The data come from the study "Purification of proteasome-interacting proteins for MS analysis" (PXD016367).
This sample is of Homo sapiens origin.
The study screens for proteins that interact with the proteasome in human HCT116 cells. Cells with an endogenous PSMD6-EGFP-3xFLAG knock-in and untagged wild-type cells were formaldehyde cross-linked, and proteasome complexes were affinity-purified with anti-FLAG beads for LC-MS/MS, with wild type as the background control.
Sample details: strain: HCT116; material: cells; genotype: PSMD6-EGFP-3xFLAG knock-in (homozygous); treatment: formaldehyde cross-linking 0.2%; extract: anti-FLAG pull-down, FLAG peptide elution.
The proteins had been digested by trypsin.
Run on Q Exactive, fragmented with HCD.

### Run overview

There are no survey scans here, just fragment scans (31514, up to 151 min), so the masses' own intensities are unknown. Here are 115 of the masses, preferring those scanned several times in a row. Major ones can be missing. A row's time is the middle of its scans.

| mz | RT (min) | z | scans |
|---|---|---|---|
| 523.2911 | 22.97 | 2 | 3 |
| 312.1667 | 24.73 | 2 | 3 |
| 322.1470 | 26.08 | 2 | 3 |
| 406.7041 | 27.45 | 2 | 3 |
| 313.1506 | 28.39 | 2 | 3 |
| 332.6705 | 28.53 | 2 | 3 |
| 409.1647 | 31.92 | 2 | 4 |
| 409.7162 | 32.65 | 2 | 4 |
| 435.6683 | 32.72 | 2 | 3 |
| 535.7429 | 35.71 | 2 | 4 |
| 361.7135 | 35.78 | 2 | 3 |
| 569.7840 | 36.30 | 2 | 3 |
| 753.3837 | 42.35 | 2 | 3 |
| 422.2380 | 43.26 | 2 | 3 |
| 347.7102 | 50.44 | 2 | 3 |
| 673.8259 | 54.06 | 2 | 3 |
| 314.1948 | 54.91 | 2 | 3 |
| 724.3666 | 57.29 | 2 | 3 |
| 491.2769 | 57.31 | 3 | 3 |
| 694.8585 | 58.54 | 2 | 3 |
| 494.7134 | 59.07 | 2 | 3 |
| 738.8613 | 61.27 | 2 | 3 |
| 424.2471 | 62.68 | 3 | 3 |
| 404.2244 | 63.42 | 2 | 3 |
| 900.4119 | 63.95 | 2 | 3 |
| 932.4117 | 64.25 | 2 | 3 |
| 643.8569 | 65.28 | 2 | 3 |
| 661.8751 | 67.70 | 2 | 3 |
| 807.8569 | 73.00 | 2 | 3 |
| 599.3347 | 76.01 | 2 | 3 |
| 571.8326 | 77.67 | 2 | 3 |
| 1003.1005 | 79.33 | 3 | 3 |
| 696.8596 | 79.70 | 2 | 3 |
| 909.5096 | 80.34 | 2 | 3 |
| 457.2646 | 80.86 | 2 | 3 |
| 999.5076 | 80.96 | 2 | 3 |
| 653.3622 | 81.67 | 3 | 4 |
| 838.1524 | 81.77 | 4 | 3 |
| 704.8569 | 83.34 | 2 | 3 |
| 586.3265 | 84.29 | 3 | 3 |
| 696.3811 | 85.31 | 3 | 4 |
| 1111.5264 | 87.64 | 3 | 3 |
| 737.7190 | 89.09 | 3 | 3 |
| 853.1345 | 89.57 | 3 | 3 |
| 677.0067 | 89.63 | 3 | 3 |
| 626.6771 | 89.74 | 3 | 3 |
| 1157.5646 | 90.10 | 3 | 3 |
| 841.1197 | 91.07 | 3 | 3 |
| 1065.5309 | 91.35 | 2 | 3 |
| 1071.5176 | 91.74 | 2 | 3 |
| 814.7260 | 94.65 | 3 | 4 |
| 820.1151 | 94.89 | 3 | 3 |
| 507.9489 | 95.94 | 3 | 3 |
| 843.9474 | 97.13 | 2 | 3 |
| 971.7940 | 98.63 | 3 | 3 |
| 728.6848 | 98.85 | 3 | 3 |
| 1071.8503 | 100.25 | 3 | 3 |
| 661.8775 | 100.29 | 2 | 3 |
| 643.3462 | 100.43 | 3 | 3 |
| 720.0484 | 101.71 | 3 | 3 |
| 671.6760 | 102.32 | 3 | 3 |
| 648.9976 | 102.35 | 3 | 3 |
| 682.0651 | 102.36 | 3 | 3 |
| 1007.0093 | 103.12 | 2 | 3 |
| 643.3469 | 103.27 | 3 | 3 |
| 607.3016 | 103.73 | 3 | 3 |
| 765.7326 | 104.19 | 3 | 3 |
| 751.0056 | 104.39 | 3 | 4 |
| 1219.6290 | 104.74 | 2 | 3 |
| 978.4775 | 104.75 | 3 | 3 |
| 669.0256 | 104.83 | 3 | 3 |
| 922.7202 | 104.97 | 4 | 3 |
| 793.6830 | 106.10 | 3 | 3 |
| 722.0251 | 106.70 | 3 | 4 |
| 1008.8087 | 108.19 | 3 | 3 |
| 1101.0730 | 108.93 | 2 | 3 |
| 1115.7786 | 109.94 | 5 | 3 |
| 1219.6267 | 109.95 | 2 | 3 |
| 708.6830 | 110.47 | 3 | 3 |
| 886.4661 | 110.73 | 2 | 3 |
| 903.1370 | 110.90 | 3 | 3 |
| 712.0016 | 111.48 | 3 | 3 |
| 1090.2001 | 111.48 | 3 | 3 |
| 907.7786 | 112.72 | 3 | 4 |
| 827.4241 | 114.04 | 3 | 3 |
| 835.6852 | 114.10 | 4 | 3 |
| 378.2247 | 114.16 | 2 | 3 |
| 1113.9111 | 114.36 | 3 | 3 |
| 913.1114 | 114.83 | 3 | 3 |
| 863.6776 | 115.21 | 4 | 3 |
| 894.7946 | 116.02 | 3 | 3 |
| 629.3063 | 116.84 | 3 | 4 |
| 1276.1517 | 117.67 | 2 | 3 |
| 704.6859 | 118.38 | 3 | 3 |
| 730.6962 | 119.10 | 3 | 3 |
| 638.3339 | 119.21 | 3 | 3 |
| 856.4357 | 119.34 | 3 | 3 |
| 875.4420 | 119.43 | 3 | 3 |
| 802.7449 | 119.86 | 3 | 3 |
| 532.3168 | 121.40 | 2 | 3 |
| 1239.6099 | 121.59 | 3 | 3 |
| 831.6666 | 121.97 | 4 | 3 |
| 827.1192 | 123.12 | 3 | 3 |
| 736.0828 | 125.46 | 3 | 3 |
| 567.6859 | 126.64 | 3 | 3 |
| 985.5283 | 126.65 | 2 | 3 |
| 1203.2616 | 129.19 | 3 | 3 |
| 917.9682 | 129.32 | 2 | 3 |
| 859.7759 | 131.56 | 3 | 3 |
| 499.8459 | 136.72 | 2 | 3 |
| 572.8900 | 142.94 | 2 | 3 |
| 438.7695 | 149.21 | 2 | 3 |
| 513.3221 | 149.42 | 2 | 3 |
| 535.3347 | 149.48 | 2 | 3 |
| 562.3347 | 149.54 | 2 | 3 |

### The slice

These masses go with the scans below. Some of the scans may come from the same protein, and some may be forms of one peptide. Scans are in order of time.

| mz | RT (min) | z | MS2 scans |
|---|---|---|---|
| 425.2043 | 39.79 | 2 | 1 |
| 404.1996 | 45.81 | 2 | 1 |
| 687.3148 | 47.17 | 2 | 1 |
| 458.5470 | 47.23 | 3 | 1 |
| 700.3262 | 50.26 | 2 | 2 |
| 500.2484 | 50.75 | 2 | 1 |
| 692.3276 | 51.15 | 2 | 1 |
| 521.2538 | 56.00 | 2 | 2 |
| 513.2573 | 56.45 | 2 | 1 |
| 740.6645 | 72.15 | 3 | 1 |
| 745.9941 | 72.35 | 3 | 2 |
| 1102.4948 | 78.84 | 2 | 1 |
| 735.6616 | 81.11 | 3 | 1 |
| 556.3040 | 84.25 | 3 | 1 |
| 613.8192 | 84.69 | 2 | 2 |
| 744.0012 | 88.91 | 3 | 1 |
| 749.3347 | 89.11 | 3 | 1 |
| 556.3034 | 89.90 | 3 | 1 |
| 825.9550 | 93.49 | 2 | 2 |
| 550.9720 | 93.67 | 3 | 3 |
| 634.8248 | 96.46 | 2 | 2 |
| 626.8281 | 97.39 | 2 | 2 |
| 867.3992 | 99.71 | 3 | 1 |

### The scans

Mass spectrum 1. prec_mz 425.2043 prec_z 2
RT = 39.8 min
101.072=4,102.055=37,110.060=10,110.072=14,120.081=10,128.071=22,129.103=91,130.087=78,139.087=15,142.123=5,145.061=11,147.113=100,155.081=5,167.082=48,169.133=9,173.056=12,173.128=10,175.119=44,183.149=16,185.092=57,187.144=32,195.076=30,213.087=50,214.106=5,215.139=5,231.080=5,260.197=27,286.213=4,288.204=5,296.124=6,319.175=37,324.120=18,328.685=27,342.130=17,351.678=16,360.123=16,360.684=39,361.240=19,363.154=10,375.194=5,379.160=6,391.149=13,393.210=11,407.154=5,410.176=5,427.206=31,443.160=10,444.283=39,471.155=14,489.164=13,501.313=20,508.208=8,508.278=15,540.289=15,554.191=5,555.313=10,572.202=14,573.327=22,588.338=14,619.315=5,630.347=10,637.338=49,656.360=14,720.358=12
Ions assigned: none
Best candidate: no peptide assigned

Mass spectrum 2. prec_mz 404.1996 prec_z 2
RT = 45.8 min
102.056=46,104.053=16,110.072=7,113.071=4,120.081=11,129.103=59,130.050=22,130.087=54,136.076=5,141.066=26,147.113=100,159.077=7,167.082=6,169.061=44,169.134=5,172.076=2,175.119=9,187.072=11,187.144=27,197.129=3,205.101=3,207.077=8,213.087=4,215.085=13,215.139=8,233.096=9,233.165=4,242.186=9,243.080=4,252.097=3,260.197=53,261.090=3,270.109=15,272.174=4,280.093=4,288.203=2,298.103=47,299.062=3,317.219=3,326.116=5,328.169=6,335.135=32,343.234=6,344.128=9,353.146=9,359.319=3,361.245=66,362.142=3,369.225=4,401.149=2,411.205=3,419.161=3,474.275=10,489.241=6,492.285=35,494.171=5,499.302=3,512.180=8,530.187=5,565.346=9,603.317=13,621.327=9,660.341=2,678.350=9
Ions assigned: 102.056 a1+, 104.053 imm(M), 129.103 y1-H2O+, 130.087 y1-NH3+, 147.113 y1+, 159.077 a2+, 169.061 b2-H2O+, 187.072 b2+, 187.144 int. TL-CO, 197.129 int. TL-H2O, 205.101 int. MT-CO, 215.085 int. MT-H2O, 215.139 int. TL, 233.096 int. MT, 242.186 y2-H2O+, 243.080 int. EM-H2O, 260.197 y2+, 261.090 int. EM, 298.103 b3-H2O+, 343.234 y3-H2O+, 361.245 y3+, 419.161 int. GEMT, 474.275 y4-H2O+, 492.285 y4+, 530.187 b5-H2O+, 603.317 y5-H2O+, 621.327 y5+, 660.341 y6-H2O+, 678.350 y6+
Best candidate: EGEMTLK
Probability correct: 0.99
Source protein: Proteasome subunit alpha type-4 (PSMA4, P25789)

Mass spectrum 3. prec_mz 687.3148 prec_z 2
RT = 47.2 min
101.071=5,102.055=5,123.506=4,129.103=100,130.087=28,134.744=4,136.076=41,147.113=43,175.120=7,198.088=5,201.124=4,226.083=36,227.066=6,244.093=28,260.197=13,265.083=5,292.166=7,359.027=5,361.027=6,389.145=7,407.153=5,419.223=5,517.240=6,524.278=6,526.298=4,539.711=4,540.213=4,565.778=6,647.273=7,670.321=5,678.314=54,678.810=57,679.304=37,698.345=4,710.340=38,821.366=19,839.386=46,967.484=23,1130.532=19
Ions assigned: 101.071 a1+, 102.055 imm(E), 129.103 y1-H2O+, 130.087 y1-NH3+, 136.076 imm(Y), 147.113 y1+, 226.083 b2-H2O+, 227.066 b2-NH3+, 244.093 b2+, 260.197 y2+, 292.166 int. YK, 389.145 b3-H2O+, 407.153 b3+, 517.240 b4-H2O+, 524.278 y4+, 565.778 y9++, 647.273 b5-NH3+, 678.314 parent-H2O++, 678.810 parent-NH3++, 710.340 y6+, 821.366 y7-H2O+, 839.386 y7+, 967.484 y8+, 1130.532 y9+
Best candidate: QDYKEGEM(diox)TLK
Probability correct: 0.90
Source protein: Proteasome subunit alpha type-4 (PSMA4, P25789)

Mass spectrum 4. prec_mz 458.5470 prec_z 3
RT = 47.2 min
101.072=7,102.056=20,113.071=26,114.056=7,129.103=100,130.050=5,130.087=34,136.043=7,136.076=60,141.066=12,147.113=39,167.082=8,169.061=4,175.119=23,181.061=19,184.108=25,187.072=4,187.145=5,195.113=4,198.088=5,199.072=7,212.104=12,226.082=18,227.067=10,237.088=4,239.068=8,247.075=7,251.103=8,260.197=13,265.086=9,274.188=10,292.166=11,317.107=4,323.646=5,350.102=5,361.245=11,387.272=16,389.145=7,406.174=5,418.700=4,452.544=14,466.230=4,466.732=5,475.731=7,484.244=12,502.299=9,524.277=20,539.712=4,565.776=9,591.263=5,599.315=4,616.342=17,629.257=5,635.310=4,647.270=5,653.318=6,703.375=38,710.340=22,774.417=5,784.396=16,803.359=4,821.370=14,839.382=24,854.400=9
The same neutral mass as scan 3, in a different charge state and at about the same time. Recurring here: scan 3's y1+, y2+, y4+, y6+, y7+ and y9++.
Ions assigned: 101.072 a1+, 102.056 imm(E), 129.103 y1-H2O+, 130.087 y1-NH3+, 136.076 imm(Y), 147.113 y1+, 169.061 int. EG-H2O, 187.072 int. EG, 226.082 b2-H2O+, 227.067 b2-NH3+, 237.088 int. M(diox)T-CO, 247.075 int. M(diox)T-H2O, 260.197 y2+, 265.086 int. M(diox)T, 292.166 int. YK, 323.646 b5-H2O++, 350.102 int. GEM(diox), 361.245 y3+, 389.145 b3-H2O+, 452.544 parent-H2O+++, 475.731 y8-NH3++, 484.244 y8++, 524.277 y4+, 565.776 y9++, 635.310 y5-H2O+, 647.270 b5-NH3+, 653.318 y5+, 710.340 y6+, 821.370 y7-H2O+, 839.382 y7+
Best candidate: QDYKEGEM(diox)TLK
Probability correct: 0.90
Source protein: Proteasome subunit alpha type-4 (PSMA4, P25789)

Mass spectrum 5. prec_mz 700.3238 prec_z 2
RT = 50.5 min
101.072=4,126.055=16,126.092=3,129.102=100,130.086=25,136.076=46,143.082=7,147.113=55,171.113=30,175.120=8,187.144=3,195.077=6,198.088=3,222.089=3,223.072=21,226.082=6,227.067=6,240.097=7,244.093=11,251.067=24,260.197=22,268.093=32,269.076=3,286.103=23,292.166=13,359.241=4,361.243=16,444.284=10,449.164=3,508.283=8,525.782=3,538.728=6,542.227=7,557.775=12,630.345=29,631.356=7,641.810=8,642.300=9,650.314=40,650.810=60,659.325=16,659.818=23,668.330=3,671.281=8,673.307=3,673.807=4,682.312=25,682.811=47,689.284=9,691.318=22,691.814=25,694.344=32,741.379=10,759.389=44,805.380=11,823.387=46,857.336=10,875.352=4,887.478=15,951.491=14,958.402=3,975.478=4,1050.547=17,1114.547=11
Relative to scan 4, this peptide measures about 26.01 Da heavier. The peaks in common include that scan's y1+, y2+ and y3+.
Ions assigned: 101.072 imm(Q), 129.102 y1-H2O+, 130.086 y1-NH3+, 136.076 imm(Y), 143.082 a1+, 147.113 y1+, 260.197 y2+, 268.093 b2-H2O+, 269.076 b2-NH3+, 286.103 b2+, 361.243 y3+, 444.284 y4-CH4SO+, 449.164 b3+, 508.283 y4+, 557.775 y9++, 630.345 y6-CH4SO+, 689.284 b5-NH3+, 691.318 parent-H2O++, 691.814 parent-NH3++, 694.344 y6+, 759.389 y7-CH4SO+, 805.380 y7-H2O+, 823.387 y7+, 887.478 y8-CH4SO+, 1050.547 y9-CH4SO+, 1114.547 y9+
Best candidate: (ac)-QDYKEGEM(ox)TLK
Probability correct: 0.75
Source protein: Proteasome subunit alpha type-4 (PSMA4, P25789), if the peptide is right

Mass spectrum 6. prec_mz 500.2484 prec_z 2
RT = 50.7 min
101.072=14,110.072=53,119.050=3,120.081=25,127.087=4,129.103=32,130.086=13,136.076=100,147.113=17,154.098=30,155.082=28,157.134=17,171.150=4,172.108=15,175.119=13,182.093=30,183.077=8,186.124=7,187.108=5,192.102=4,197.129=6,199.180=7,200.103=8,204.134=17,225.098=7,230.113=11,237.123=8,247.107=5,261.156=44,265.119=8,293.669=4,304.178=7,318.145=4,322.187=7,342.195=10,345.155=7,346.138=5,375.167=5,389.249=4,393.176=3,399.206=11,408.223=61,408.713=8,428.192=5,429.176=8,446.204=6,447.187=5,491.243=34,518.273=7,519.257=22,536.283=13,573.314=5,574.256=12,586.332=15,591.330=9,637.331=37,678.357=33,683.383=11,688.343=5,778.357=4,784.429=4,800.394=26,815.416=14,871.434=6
Ions assigned: 101.072 a1+, 120.081 imm(F), 129.103 y1-H2O+, 130.086 y1-NH3+, 136.076 imm(Y), 147.113 y1+, 172.108 a2+, 182.093 b2-H2O+, 183.077 b2-NH3+, 186.124 y2-H2O+, 187.108 y2-NH3+, 200.103 b2+, 204.134 y2+, 230.113 int. TQ, 237.123 int. YT-CO, 247.107 int. YT-H2O, 261.156 y3+, 265.119 int. YT, 345.155 b3-H2O+, 346.138 b3-NH3+, 375.167 int. YTQ-H2O, 393.176 int. YTQ, 408.223 y4+, 446.204 b4-H2O+, 447.187 b4-NH3+, 491.243 parent-H2O++, 519.257 y5-NH3+, 536.283 y5+, 637.331 y6+, 778.357 b7-H2O+, 800.394 y7+, 871.434 y8+
Best candidate: QAYTQFGGK
Probability correct: 0.99
Source protein: Proteasome subunit alpha type-4 (PSMA4, P25789)

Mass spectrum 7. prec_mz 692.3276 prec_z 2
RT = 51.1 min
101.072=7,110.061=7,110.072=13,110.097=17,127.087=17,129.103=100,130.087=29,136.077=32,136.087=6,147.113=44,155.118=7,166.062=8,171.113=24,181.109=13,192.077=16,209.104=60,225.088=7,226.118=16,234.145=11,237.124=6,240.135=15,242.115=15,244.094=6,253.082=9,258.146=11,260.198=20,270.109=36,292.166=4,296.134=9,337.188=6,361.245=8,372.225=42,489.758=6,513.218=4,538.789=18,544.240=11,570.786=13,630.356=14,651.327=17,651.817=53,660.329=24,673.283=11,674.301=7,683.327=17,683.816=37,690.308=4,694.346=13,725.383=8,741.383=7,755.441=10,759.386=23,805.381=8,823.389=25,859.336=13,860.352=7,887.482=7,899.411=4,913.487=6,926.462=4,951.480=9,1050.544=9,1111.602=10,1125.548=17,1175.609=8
Compared with scan 4, the neutral mass is about 10.02 Da heavier. Shared peaks include scan 4's y1+, y2+ and y3+.
Ions assigned: 101.072 imm(Q), 127.087 a1+, 129.103 y1-H2O+, 130.087 y1-NH3+, 136.077 imm(Y), 147.113 y1+, 242.115 a2+, 253.082 b2-NH3+, 260.198 y2+, 270.109 b2+, 361.245 y3+, 544.240 b4-NH3+, 660.329 parent-CH4SO++, 673.283 b5-NH3+, 683.327 parent-H2O++, 683.816 parent-NH3++, 690.308 b5+, 694.346 y6+, 759.386 y7-CH4SO+, 805.381 y7-H2O+, 823.389 y7+, 887.482 y8-CH4SO+, 951.480 y8+, 1050.544 y9-CH4SO+
Best candidate: (+26)-QDYKEGEM(ox)TLK
Probability correct: 0.80
Source protein: Proteasome subunit alpha type-4 (PSMA4, P25789), if the peptide is right

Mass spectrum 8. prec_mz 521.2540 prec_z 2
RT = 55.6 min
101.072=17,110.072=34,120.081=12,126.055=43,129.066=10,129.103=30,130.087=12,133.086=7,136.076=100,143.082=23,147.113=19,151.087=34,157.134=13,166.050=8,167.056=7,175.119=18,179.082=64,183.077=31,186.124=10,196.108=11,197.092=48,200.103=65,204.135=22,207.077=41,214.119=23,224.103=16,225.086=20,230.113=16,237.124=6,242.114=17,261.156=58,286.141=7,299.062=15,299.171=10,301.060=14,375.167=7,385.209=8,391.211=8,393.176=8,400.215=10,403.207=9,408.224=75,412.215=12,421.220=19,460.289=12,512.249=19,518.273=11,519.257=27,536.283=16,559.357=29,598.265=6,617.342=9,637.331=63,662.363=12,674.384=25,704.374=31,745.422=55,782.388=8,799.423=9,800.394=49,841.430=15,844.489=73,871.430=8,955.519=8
Against scan 6, the neutral mass is about 42.01 Da heavier. Recurring here: that scan's y1+, y2+, y3+, y4+, y5+, y6+, y7+ and y8+. Shifted by that mass: that scan's b2+ to 242.114.
Ions assigned: 101.072 imm(Q), 120.081 imm(F), 129.103 y1-H2O+, 130.087 y1-NH3+, 136.076 imm(Y), 143.082 a1+, 147.113 y1+, 186.124 y2-H2O+, 204.135 y2+, 214.119 a2+, 224.103 b2-H2O+, 225.086 b2-NH3+, 242.114 b2+, 261.156 y3+, 375.167 int. YTQ-H2O, 393.176 int. YTQ, 408.224 y4+, 512.249 parent-H2O++, 519.257 y5-NH3+, 536.283 y5+, 637.331 y6+, 782.388 y7-H2O+, 800.394 y7+, 871.430 y8+
Best candidate: (ac)-QAYTQFGGK
Probability correct: 0.85
Source protein: Proteasome subunit alpha type-4 (PSMA4, P25789)

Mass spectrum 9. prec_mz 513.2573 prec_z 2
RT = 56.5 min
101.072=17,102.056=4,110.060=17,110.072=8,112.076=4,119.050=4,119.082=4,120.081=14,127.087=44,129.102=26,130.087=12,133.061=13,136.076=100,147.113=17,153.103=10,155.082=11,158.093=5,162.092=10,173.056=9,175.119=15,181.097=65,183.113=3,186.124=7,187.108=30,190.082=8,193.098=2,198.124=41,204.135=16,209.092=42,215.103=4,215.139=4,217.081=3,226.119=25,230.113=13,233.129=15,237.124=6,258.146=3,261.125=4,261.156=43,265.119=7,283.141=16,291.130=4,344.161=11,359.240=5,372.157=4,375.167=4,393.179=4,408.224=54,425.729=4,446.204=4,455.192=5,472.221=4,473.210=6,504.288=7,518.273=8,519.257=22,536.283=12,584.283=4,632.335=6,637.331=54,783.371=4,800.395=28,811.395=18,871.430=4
Relative to scan 6, the neutral mass is about 26.02 Da heavier. Shared peaks include scan 6's y1+, y2+, y3+, y4+, y5+, y6+, y7+ and y8+. Shifted by that mass: scan 6's b2+ to 226.119.
Ions assigned: 101.072 imm(Q), 120.081 imm(F), 127.087 a1+, 129.102 y1-H2O+, 130.087 y1-NH3+, 136.076 imm(Y), 147.113 y1+, 155.082 b1+, 186.124 y2-H2O+, 187.108 y2-NH3+, 198.124 a2+, 204.135 y2+, 209.092 b2-NH3+, 226.119 b2+, 230.113 int. TQ, 237.124 int. YT-CO, 261.156 y3+, 265.119 int. YT, 372.157 b3-NH3+, 375.167 int. YTQ-H2O, 393.179 int. YTQ, 408.224 y4+, 472.221 b4-H2O+, 519.257 y5-NH3+, 536.283 y5+, 637.331 y6+, 783.371 y7-NH3+, 800.395 y7+, 871.430 y8+
Best candidate: (+26)-QAYTQFGGK
Probability correct: 0.90
Source protein: Proteasome subunit alpha type-4 (PSMA4, P25789)

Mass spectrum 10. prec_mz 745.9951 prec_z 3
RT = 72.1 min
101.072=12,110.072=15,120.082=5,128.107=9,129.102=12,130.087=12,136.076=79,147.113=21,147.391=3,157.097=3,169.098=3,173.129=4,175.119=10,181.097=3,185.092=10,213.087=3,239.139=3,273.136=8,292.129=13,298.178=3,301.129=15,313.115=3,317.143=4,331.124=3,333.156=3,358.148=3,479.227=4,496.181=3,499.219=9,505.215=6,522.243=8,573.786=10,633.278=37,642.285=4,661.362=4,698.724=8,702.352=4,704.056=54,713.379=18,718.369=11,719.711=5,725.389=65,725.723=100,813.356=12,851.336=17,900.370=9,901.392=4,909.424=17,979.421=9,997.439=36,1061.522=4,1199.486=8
Ions assigned: 101.072 imm(Q), 110.072 imm(H), 120.082 imm(F), 129.102 y1-H2O+, 130.087 y1-NH3+, 136.076 imm(Y), 147.113 y1+, 157.097 int. PS-CO, 185.092 int. PS, 213.087 int. DP, 273.136 a2+, 292.129 int. YQ, 301.129 b2+, 313.115 int. QSD-H2O, 317.143 b5++, 331.124 int. QSD, 333.156 int. GFQ, 358.148 b3+, 479.227 y4+, 496.181 int. YGGW(diox), 499.219 y9++, 505.215 b4+, 633.278 b5+, 642.285 y5+, 813.356 y7+, 900.370 y8+, 909.424 b7+, 979.421 y9-H2O+, 997.439 y9+, 1199.486 y11+
Best candidate: HYGFQLYQSDPSGNYGGW(diox)K
Probability correct: 0.85
Source protein: Proteasome subunit alpha type-4 (PSMA4, P25789)

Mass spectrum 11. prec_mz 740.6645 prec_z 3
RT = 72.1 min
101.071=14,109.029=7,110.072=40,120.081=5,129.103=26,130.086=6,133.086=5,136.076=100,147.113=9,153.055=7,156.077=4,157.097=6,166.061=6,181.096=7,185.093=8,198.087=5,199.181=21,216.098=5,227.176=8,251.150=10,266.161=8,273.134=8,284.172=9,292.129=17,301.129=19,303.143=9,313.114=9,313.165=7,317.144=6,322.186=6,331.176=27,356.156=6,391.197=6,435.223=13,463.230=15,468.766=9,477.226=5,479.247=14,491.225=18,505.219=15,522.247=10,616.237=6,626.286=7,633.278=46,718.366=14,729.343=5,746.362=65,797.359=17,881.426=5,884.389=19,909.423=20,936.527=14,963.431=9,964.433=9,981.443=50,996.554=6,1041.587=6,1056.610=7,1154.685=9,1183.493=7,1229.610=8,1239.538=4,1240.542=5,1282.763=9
Compared with scan 10, this peptide measures about 15.99 Da lighter. Recurring here: scan 10's b2+, b4+, b5+, b5++, b7+ and y1+. Moved by the same mass: scan 10's y4+ to 463.230, y5+ to 626.286, y7+ to 797.359, y8+ to 884.389, y9+ to 981.443.
Ions assigned: 101.071 imm(Q), 110.072 imm(H), 120.081 imm(F), 129.103 y1-H2O+, 130.086 y1-NH3+, 136.076 imm(Y), 147.113 y1+, 157.097 int. PS-CO, 185.093 int. PS, 198.087 int. QS-H2O, 216.098 int. QS, 273.134 a2+, 292.129 int. YQ, 301.129 b2+, 317.144 b5++, 331.176 y2-H2O+, 356.156 int. PSGN, 463.230 y4+, 477.226 a4+, 491.225 y9++, 505.219 b4+, 626.286 y5+, 633.278 b5+, 718.366 a6+, 729.343 b6-NH3+, 746.362 b6+, 797.359 y7+, 881.426 a7+, 884.389 y8+, 909.423 b7+, 963.431 y9-H2O+, 964.433 y9-H2O+ isotope, 981.443 y9+, 1183.493 y11+, 1239.538 b10+, 1240.542 b10+ isotope
Best candidate: HYGFQLYQSDPSGNYGGW(ox)K
Probability correct: 0.75
Source protein: Proteasome subunit alpha type-4 (PSMA4, P25789), if the peptide is right

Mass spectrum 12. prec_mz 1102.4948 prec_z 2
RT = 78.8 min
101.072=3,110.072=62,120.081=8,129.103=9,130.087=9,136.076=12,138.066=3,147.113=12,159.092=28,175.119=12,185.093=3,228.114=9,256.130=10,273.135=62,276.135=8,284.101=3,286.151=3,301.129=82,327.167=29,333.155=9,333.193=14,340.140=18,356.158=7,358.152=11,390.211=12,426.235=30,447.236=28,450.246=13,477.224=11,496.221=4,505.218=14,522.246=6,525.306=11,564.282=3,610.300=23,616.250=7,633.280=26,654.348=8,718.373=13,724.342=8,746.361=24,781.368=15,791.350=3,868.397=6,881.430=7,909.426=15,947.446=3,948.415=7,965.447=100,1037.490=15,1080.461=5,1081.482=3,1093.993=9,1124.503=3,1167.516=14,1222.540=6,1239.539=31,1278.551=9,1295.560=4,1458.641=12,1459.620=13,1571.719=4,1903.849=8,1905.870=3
Compared with scan 10, the neutral mass is about 31.99 Da lighter. Shared peaks include that scan's b2+, b3+, b4+, b5+, b7+ and y1+. Shifted by that mass: that scan's y4+ to 447.236, y5+ to 610.300, y7+ to 781.368, y8+ to 868.397, y9+ to 965.447.
Ions assigned: 101.072 imm(Q), 110.072 imm(H), 120.081 imm(F), 129.103 y1-H2O+, 130.087 y1-NH3+, 136.076 imm(Y), 147.113 y1+, 159.092 imm(W), 185.093 int. PS, 273.135 a2+, 276.135 int. FQ, 301.129 b2+, 333.155 int. GFQ, 333.193 y2+, 340.140 b3-H2O+, 356.158 int. PSGN, 358.152 b3+, 390.211 y3+, 447.236 y4+, 477.224 a4+, 496.221 int. YGFQ, 505.218 b4+, 610.300 y5+, 616.250 b5-NH3+, 633.280 b5+, 718.373 a6+, 724.342 y6+, 746.361 b6+, 781.368 y7+, 868.397 y8+, 881.430 a7+, 909.426 b7+, 947.446 y9-H2O+, 948.415 y9-NH3+, 965.447 y9+, 1037.490 b8+, 1080.461 y10+, 1093.993 parent-NH3++, 1124.503 b9+, 1167.516 y11+, 1222.540 b10-NH3+, 1239.539 b10+, 1278.551 y12-NH3+, 1295.560 y12+, 1458.641 y13+, 1571.719 y14+, 1903.849 y17+
Best candidate: HYGFQLYQSDPSGNYGGWK
Probability correct: 0.99
Source protein: Proteasome subunit alpha type-4 (PSMA4, P25789)

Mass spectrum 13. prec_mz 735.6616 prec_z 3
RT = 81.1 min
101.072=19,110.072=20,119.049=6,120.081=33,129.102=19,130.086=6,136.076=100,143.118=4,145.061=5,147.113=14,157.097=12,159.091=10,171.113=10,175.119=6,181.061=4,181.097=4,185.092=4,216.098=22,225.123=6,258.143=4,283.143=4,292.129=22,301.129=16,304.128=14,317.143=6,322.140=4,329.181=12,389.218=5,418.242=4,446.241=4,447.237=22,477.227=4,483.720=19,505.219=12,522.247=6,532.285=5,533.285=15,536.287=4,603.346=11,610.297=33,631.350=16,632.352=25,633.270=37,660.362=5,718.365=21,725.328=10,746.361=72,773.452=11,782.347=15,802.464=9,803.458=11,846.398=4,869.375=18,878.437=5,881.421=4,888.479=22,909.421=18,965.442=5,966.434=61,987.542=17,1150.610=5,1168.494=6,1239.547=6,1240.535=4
Against scan 12, the neutral mass is about 0.99 Da heavier. The peaks in common include that scan's b4+, b5+, b6+, b7+, b10+, y1+, y4+ and y5+. Shifted by that mass: scan 12's y6+ to 725.328, y7+ to 782.347, y8+ to 869.375, y9+ to 966.434, y11+ to 1168.494.
Ions assigned: 101.072 imm(Q), 110.072 imm(H), 120.081 imm(F), 129.102 y1-H2O+, 130.086 y1-NH3+, 136.076 imm(Y), 145.061 int. SG, 147.113 y1+, 157.097 int. PS-CO, 159.091 imm(W), 185.092 int. PS, 216.098 int. QS, 292.129 int. YQ, 301.129 b2+, 317.143 b5++, 389.218 int. FQL, 446.241 int. GFQL, 447.237 y4+, 477.227 a4+, 483.720 y9++, 505.219 b4+, 610.297 y5+, 633.270 b5+, 718.365 a6+, 725.328 y6+, 746.361 b6+, 782.347 y7+, 869.375 y8+, 909.421 b7+, 966.434 y9+, 1168.494 y11+, 1239.547 b10+
Best candidate: HYGFQLYQSDPSGN(deam)YGGWK
Probability correct: 0.99
Source protein: Proteasome subunit alpha type-4 (PSMA4, P25789)

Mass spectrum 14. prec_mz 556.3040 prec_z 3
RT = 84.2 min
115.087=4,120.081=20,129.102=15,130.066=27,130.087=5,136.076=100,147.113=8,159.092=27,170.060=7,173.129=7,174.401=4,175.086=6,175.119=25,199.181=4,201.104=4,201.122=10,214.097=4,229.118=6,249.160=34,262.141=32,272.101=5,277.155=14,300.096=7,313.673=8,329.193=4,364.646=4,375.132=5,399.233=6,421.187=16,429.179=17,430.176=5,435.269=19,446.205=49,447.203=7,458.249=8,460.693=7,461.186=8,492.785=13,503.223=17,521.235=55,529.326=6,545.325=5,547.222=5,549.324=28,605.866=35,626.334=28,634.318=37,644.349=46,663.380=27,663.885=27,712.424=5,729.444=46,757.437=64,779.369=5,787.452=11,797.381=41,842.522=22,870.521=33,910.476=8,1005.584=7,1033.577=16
Ions assigned: 120.081 imm(F), 129.102 y1-H2O+, 130.087 y1-NH3+, 136.076 imm(Y), 147.113 y1+, 159.092 imm(W), 201.122 b3++, 249.160 int. LY-CO, 262.141 y2+, 277.155 int. LY, 313.673 b6-H2O++, 375.132 int. GW(ox)D, 446.205 y3-H2O+, 458.249 b4+, 503.223 y4-H2O+, 521.235 y4+, 626.334 b6-H2O+, 634.318 y5+, 644.349 b6+, 729.444 a7+, 757.437 b7+, 779.369 y6-H2O+, 797.381 y6+, 842.522 a8+, 870.521 b8+, 910.476 y7+, 1005.584 a9+, 1033.577 b9+
Best candidate: RPFGVSLLYIGW(ox)DK
Probability correct: 0.75
Source protein: Proteasome subunit alpha type-4 (PSMA4, P25789), if the peptide is right

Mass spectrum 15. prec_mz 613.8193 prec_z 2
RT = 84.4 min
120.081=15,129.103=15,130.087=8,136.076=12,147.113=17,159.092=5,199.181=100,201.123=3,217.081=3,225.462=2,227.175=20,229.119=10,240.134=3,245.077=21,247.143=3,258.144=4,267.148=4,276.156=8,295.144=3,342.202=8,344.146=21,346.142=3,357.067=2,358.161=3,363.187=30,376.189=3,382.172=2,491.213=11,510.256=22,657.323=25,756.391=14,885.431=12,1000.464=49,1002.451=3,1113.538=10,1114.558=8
Ions assigned: 120.081 imm(F), 129.103 y1-H2O+, 130.087 y1-NH3+, 147.113 y1+, 199.181 a2+, 201.123 int. LD-CO, 217.081 int. SE, 227.175 b2+, 229.119 int. LD, 245.077 int. DE, 247.143 int. VF, 258.144 y2-H2O+, 267.148 int. FF-CO, 276.156 y2+, 295.144 int. FF, 342.202 b3+, 344.146 int. DEV, 358.161 int. LDE, 363.187 y3+, 491.213 int. DEVF, 510.256 y4+, 657.323 y5+, 756.391 y6+, 885.431 y7+, 1000.464 y8+, 1113.538 y9+
Best candidate: LLDEVFFSEK
Probability correct: 0.99
Source protein: Proteasome subunit alpha type-4 (PSMA4, P25789)

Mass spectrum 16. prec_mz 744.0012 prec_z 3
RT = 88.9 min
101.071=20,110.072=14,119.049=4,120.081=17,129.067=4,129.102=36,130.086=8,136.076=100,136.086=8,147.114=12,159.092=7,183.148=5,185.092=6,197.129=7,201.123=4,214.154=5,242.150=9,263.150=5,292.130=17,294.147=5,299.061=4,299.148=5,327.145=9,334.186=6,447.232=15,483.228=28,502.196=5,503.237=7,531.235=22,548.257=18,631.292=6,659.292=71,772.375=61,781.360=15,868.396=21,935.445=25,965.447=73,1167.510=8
Against scan 12, the neutral mass is about 26.01 Da heavier. The peaks in common include that scan's y1+, y4+, y7+, y8+, y9+ and y11+. Shifted by that mass: scan 12's b2+ to 327.145, b4+ to 531.235, b5+ to 659.292, b6+ to 772.375, b7+ to 935.445.
Ions assigned: 101.071 imm(Q), 110.072 imm(H), 120.081 imm(F), 129.102 y1-H2O+, 130.086 y1-NH3+, 136.076 imm(Y), 136.086 a1+, 147.114 y1+, 159.092 imm(W), 185.092 int. PS, 214.154 int. QL-CO, 242.150 int. QL, 292.130 int. YQ, 299.148 a2+, 327.145 b2+, 447.232 y4+, 483.228 y9++, 503.237 a4+, 531.235 b4+, 659.292 b5+, 772.375 b6+, 781.360 y7+, 868.396 y8+, 935.445 b7+, 965.447 y9+, 1167.510 y11+
Best candidate: (+26)-HYGFQLYQSDPSGNYGGWK
Probability correct: 0.85
Source protein: Proteasome subunit alpha type-4 (PSMA4, P25789)

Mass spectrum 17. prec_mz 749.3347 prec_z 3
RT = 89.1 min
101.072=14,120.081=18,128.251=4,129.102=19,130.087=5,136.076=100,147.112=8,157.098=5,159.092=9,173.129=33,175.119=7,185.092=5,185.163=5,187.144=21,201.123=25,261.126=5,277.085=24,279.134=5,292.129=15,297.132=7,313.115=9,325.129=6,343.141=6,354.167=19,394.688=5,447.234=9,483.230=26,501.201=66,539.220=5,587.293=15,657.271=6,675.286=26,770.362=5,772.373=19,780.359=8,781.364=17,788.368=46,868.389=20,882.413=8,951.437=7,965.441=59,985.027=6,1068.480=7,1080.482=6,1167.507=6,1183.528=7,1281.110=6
Against scan 12, this peptide measures about 42.01 Da heavier. Shared peaks include scan 12's y1+, y4+, y7+, y8+, y9+, y10+ and y11+. Shifted by that mass: scan 12's b2+ to 343.141, b5+ to 675.286, b6+ to 788.368, b7+ to 951.437.
Ions assigned: 101.072 imm(Q), 120.081 imm(F), 129.102 y1-H2O+, 130.087 y1-NH3+, 136.076 imm(Y), 147.112 y1+, 157.098 int. PS-CO, 159.092 imm(W), 185.092 int. PS, 292.129 int. YQ, 325.129 b2-H2O+, 343.141 b2+, 354.167 y6-NH3++, 394.688 b6++, 447.234 y4+, 483.230 y9++, 657.271 b5-H2O+, 675.286 b5+, 770.362 b6-H2O+, 781.364 y7+, 788.368 b6+, 868.389 y8+, 951.437 b7+, 965.441 y9+, 1080.482 y10+, 1167.507 y11+
Best candidate: (ac)-HYGFQLYQSDPSGNYGGWK
Probability correct: 0.85
Source protein: Proteasome subunit alpha type-4 (PSMA4, P25789)

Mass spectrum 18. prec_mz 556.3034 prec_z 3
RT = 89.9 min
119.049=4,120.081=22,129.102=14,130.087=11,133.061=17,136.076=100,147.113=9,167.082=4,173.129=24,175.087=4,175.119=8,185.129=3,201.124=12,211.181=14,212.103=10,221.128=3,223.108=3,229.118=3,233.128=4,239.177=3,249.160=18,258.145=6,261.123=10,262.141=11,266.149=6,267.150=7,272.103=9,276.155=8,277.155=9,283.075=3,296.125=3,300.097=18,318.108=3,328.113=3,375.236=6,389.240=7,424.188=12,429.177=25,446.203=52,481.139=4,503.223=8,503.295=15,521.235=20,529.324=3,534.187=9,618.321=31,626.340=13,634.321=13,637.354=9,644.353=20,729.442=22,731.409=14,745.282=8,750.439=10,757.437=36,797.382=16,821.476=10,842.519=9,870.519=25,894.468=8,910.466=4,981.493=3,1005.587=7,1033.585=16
Ions assigned: 120.081 imm(F), 129.102 y1-H2O+, 130.087 y1-NH3+, 136.076 imm(Y), 147.113 y1+, 173.129 int. SL-CO, 201.124 int. SL, 249.160 int. LY-CO, 261.123 y4++, 262.141 y2+, 277.155 int. LY, 318.108 int. W(ox)D, 446.203 y3-H2O+, 503.223 y4-H2O+, 521.235 y4+, 626.340 b6-H2O+, 634.321 y5+, 644.353 b6+, 729.442 a7+, 757.437 b7+, 797.382 y6+, 870.519 b8+, 910.466 y7+, 1005.587 a9+, 1033.585 b9+
Best candidate: RPFGVSLLYIGW(ox)DK
Probability correct: 0.75
Source protein: Proteasome subunit alpha type-4 (PSMA4, P25789), if the peptide is right

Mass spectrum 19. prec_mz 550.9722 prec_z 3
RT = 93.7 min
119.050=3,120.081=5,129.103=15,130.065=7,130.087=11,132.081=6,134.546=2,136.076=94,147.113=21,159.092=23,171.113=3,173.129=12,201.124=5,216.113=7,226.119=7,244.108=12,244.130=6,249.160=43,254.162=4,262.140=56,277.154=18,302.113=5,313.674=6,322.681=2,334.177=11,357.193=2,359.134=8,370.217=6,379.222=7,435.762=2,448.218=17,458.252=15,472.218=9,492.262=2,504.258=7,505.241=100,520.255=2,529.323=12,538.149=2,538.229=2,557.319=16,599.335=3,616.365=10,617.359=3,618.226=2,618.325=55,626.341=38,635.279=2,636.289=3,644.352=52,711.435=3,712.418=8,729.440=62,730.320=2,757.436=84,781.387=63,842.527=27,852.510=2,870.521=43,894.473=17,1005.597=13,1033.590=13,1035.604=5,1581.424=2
Ions assigned: 120.081 imm(F), 129.103 y1-H2O+, 130.087 y1-NH3+, 136.076 imm(Y), 147.113 y1+, 159.092 imm(W), 171.113 int. IG, 173.129 int. SL-CO, 201.124 int. SL, 216.113 int. GW-CO, 244.108 int. GW, 244.130 y2-H2O+, 249.160 int. LY-CO, 254.162 b2+, 262.140 y2+, 277.154 int. LY, 302.113 int. WD, 313.674 b6-H2O++, 322.681 b6++, 334.177 int. YIG, 357.193 int. IGW, 359.134 int. GWD, 370.217 b7-H2O++, 379.222 b7++, 435.762 b8++, 448.218 y3+, 458.252 b4+, 472.218 int. IGWD, 505.241 y4+, 520.255 int. YIGW, 529.323 a5+, 557.319 b5+, 618.325 y5+, 626.341 b6-H2O+, 644.352 b6+, 729.440 a7+, 757.436 b7+, 781.387 y6+, 842.527 a8+, 852.510 b8-H2O+, 870.521 b8+, 894.473 y7+, 1033.590 b9+
Best candidate: RPFGVSLLYIGWDK
Probability correct: 0.99
Source protein: Proteasome subunit alpha type-4 (PSMA4, P25789)

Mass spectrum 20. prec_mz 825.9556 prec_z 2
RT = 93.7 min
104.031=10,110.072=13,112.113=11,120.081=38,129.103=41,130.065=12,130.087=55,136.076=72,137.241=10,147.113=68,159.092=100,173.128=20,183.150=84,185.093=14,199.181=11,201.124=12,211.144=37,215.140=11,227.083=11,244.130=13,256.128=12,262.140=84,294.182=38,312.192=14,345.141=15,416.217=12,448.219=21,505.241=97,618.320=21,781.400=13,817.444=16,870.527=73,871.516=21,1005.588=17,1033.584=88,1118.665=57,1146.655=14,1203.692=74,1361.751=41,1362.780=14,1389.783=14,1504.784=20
Same neutral mass as scan 19, at another charge and at about the same time. Recurring here: scan 19's b8+, b9+, y1+, y2+, y3+, y4+, y5+ and y6+.
Ions assigned: 120.081 imm(F), 129.103 y1-H2O+, 130.087 y1-NH3+, 136.076 imm(Y), 147.113 y1+, 159.092 imm(W), 173.128 int. SL-CO, 201.124 int. SL, 244.130 y2-H2O+, 262.140 y2+, 448.219 y3+, 505.241 y4+, 618.320 y5+, 781.400 y6+, 817.444 parent-NH3++, 870.527 b8+, 1005.588 a9+, 1033.584 b9+, 1146.655 b10+, 1203.692 b11+, 1389.783 b12+, 1504.784 b13+
Best candidate: RPFGVSLLYIGWDK
Probability correct: 0.90
Source protein: Proteasome subunit alpha type-4 (PSMA4, P25789)

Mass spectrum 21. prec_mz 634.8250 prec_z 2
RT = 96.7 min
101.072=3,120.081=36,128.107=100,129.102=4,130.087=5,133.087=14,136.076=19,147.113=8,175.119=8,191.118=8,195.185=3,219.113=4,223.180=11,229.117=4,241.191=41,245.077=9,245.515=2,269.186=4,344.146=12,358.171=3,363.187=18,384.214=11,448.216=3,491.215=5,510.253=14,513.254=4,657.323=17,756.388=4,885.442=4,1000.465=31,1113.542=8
Relative to scan 15, the neutral mass is about 42.01 Da heavier. Shared peaks include scan 15's y1+, y3+, y4+, y5+, y6+, y7+, y8+ and y9+. Shifted by that mass: scan 15's b2+ to 269.186, b3+ to 384.214.
Ions assigned: 120.081 imm(F), 128.107 a1+, 129.102 y1-H2O+, 130.087 y1-NH3+, 147.113 y1+, 229.117 int. LD, 241.191 a2+, 245.077 int. DE, 269.186 b2+, 344.146 int. DEV, 363.187 y3+, 384.214 b3+, 491.215 int. DEVF, 510.253 y4+, 513.254 b4+, 657.323 y5+, 756.388 y6+, 885.442 y7+, 1000.465 y8+, 1113.542 y9+
Best candidate: (ac)-LLDEVFFSEK
Probability correct: 0.90
Source protein: Proteasome subunit alpha type-4 (PSMA4, P25789)

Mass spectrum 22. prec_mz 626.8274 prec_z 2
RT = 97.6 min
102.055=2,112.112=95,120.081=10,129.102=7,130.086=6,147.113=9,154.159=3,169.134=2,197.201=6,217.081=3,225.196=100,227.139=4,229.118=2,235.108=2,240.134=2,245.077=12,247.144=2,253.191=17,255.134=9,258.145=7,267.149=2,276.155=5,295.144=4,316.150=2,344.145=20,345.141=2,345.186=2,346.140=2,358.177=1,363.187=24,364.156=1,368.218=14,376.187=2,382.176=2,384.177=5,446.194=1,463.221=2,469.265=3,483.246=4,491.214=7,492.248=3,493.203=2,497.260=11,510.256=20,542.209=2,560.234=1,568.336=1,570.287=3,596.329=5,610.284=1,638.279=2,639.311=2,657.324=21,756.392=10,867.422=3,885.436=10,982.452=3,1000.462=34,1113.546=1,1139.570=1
Relative to scan 15, the neutral mass is about 26.02 Da heavier. Shared peaks include scan 15's y2+, y3+, y4+, y5+, y6+, y7+, y8+ and y9+. Moved by the same mass: scan 15's b2+ to 253.191, b3+ to 368.218.
Ions assigned: 102.055 imm(E), 112.112 a1+, 120.081 imm(F), 129.102 y1-H2O+, 130.086 y1-NH3+, 147.113 y1+, 217.081 int. SE, 225.196 a2+, 229.118 int. LD, 235.108 int. FS, 245.077 int. DE, 247.144 int. VF, 253.191 b2+, 258.145 y2-H2O+, 267.149 int. FF-CO, 276.155 y2+, 295.144 int. FF, 344.145 int. DEV, 358.177 int. EVF-H2O, 363.187 y3+, 368.218 b3+, 376.187 int. EVF, 382.176 int. FFS, 469.265 a4+, 491.214 int. DEVF, 492.248 y4-H2O+, 497.260 b4+, 510.256 y4+, 568.336 a5+, 596.329 b5+, 639.311 y5-H2O+, 657.324 y5+, 756.392 y6+, 867.422 y7-H2O+, 885.436 y7+, 982.452 y8-H2O+, 1000.462 y8+, 1113.546 y9+
Best candidate: (+26)-LLDEVFFSEK
Probability correct: 0.85
Source protein: Proteasome subunit alpha type-4 (PSMA4, P25789)

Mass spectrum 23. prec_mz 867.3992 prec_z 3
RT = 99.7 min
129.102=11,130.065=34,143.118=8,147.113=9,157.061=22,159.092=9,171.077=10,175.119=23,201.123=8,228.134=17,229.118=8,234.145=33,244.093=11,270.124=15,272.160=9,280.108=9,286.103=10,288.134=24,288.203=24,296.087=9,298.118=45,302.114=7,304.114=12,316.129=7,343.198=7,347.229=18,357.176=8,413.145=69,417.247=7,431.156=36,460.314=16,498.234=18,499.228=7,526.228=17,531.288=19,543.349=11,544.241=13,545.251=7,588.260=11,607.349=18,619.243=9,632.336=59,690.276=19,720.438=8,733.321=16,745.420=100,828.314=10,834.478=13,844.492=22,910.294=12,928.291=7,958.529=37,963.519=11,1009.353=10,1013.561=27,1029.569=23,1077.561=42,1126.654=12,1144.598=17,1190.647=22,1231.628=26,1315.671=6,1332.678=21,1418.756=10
Ions assigned: 175.119 y1+, 228.134 b2+, 272.160 int. GIT, 286.103 int. TSD-H2O, 288.203 y2+, 304.114 int. TSD, 343.198 int. AGIT, 357.176 b3+, 417.247 y3+, 531.288 y4+, 619.243 b5+, 632.336 y5+, 690.276 b6+, 745.420 y6+, 844.492 y7+, 910.294 b8-H2O+, 958.529 y8+, 1009.353 b9-H2O+, 1029.569 y9+, 1144.598 y10+, 1231.628 y11+, 1332.678 y12+
Best candidate: LNEDM(ox)AC(triox)SVAGITSDANVLTNELR
Probability correct: 0.90
Source protein: Proteasome subunit alpha type-4 (PSMA4, P25789)

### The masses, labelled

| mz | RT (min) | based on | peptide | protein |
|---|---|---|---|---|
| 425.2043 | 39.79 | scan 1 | no label | - |
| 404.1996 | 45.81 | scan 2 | EGEMTLK | PSMA4 |
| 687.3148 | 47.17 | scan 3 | QDYKEGEM(diox)TLK | PSMA4 |
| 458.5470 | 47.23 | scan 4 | QDYKEGEM(diox)TLK | PSMA4 |
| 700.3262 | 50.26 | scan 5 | (ac)-QDYKEGEM(ox)TLK (uncertain) | PSMA4, if the peptide is right |
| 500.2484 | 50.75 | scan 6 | QAYTQFGGK | PSMA4 |
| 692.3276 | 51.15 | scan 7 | (+26)-QDYKEGEM(ox)TLK (uncertain) | PSMA4, if the peptide is right |
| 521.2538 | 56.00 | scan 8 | (ac)-QAYTQFGGK | PSMA4 |
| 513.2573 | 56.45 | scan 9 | (+26)-QAYTQFGGK | PSMA4 |
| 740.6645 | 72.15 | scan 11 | HYGFQLYQSDPSGNYGGW(ox)K (uncertain) | PSMA4, if the peptide is right |
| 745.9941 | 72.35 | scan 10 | HYGFQLYQSDPSGNYGGW(diox)K | PSMA4 |
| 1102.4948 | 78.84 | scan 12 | HYGFQLYQSDPSGNYGGWK | PSMA4 |
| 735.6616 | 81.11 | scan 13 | HYGFQLYQSDPSGN(deam)YGGWK | PSMA4 |
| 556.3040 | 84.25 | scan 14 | RPFGVSLLYIGW(ox)DK (uncertain) | PSMA4, if the peptide is right |
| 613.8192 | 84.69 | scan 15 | LLDEVFFSEK | PSMA4 |
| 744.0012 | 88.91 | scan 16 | (+26)-HYGFQLYQSDPSGNYGGWK | PSMA4 |
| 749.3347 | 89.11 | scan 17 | (ac)-HYGFQLYQSDPSGNYGGWK | PSMA4 |
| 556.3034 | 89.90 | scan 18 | RPFGVSLLYIGW(ox)DK (uncertain) | PSMA4, if the peptide is right |
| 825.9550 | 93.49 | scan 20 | RPFGVSLLYIGWDK | PSMA4 |
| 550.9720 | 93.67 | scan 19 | RPFGVSLLYIGWDK | PSMA4 |
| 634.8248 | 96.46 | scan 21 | (ac)-LLDEVFFSEK | PSMA4 |
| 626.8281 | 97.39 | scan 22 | (+26)-LLDEVFFSEK | PSMA4 |
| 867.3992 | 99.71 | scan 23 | LNEDM(ox)AC(triox)SVAGITSDANVLTNELR | PSMA4 |

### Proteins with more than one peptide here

- Scans 2, 3, 4, 6, 8, 9, 10, 12, 13, 15, 16, 17, 19, 20, 21, 22 and 23: 7 peptides of Proteasome subunit alpha type-4 (PSMA4, P25789). These scans cover residues 55-64, 68-91, 119-160 and 177-187 of its 261 residues. Scans 5, 7, 11, 14 and 18 may belong here too.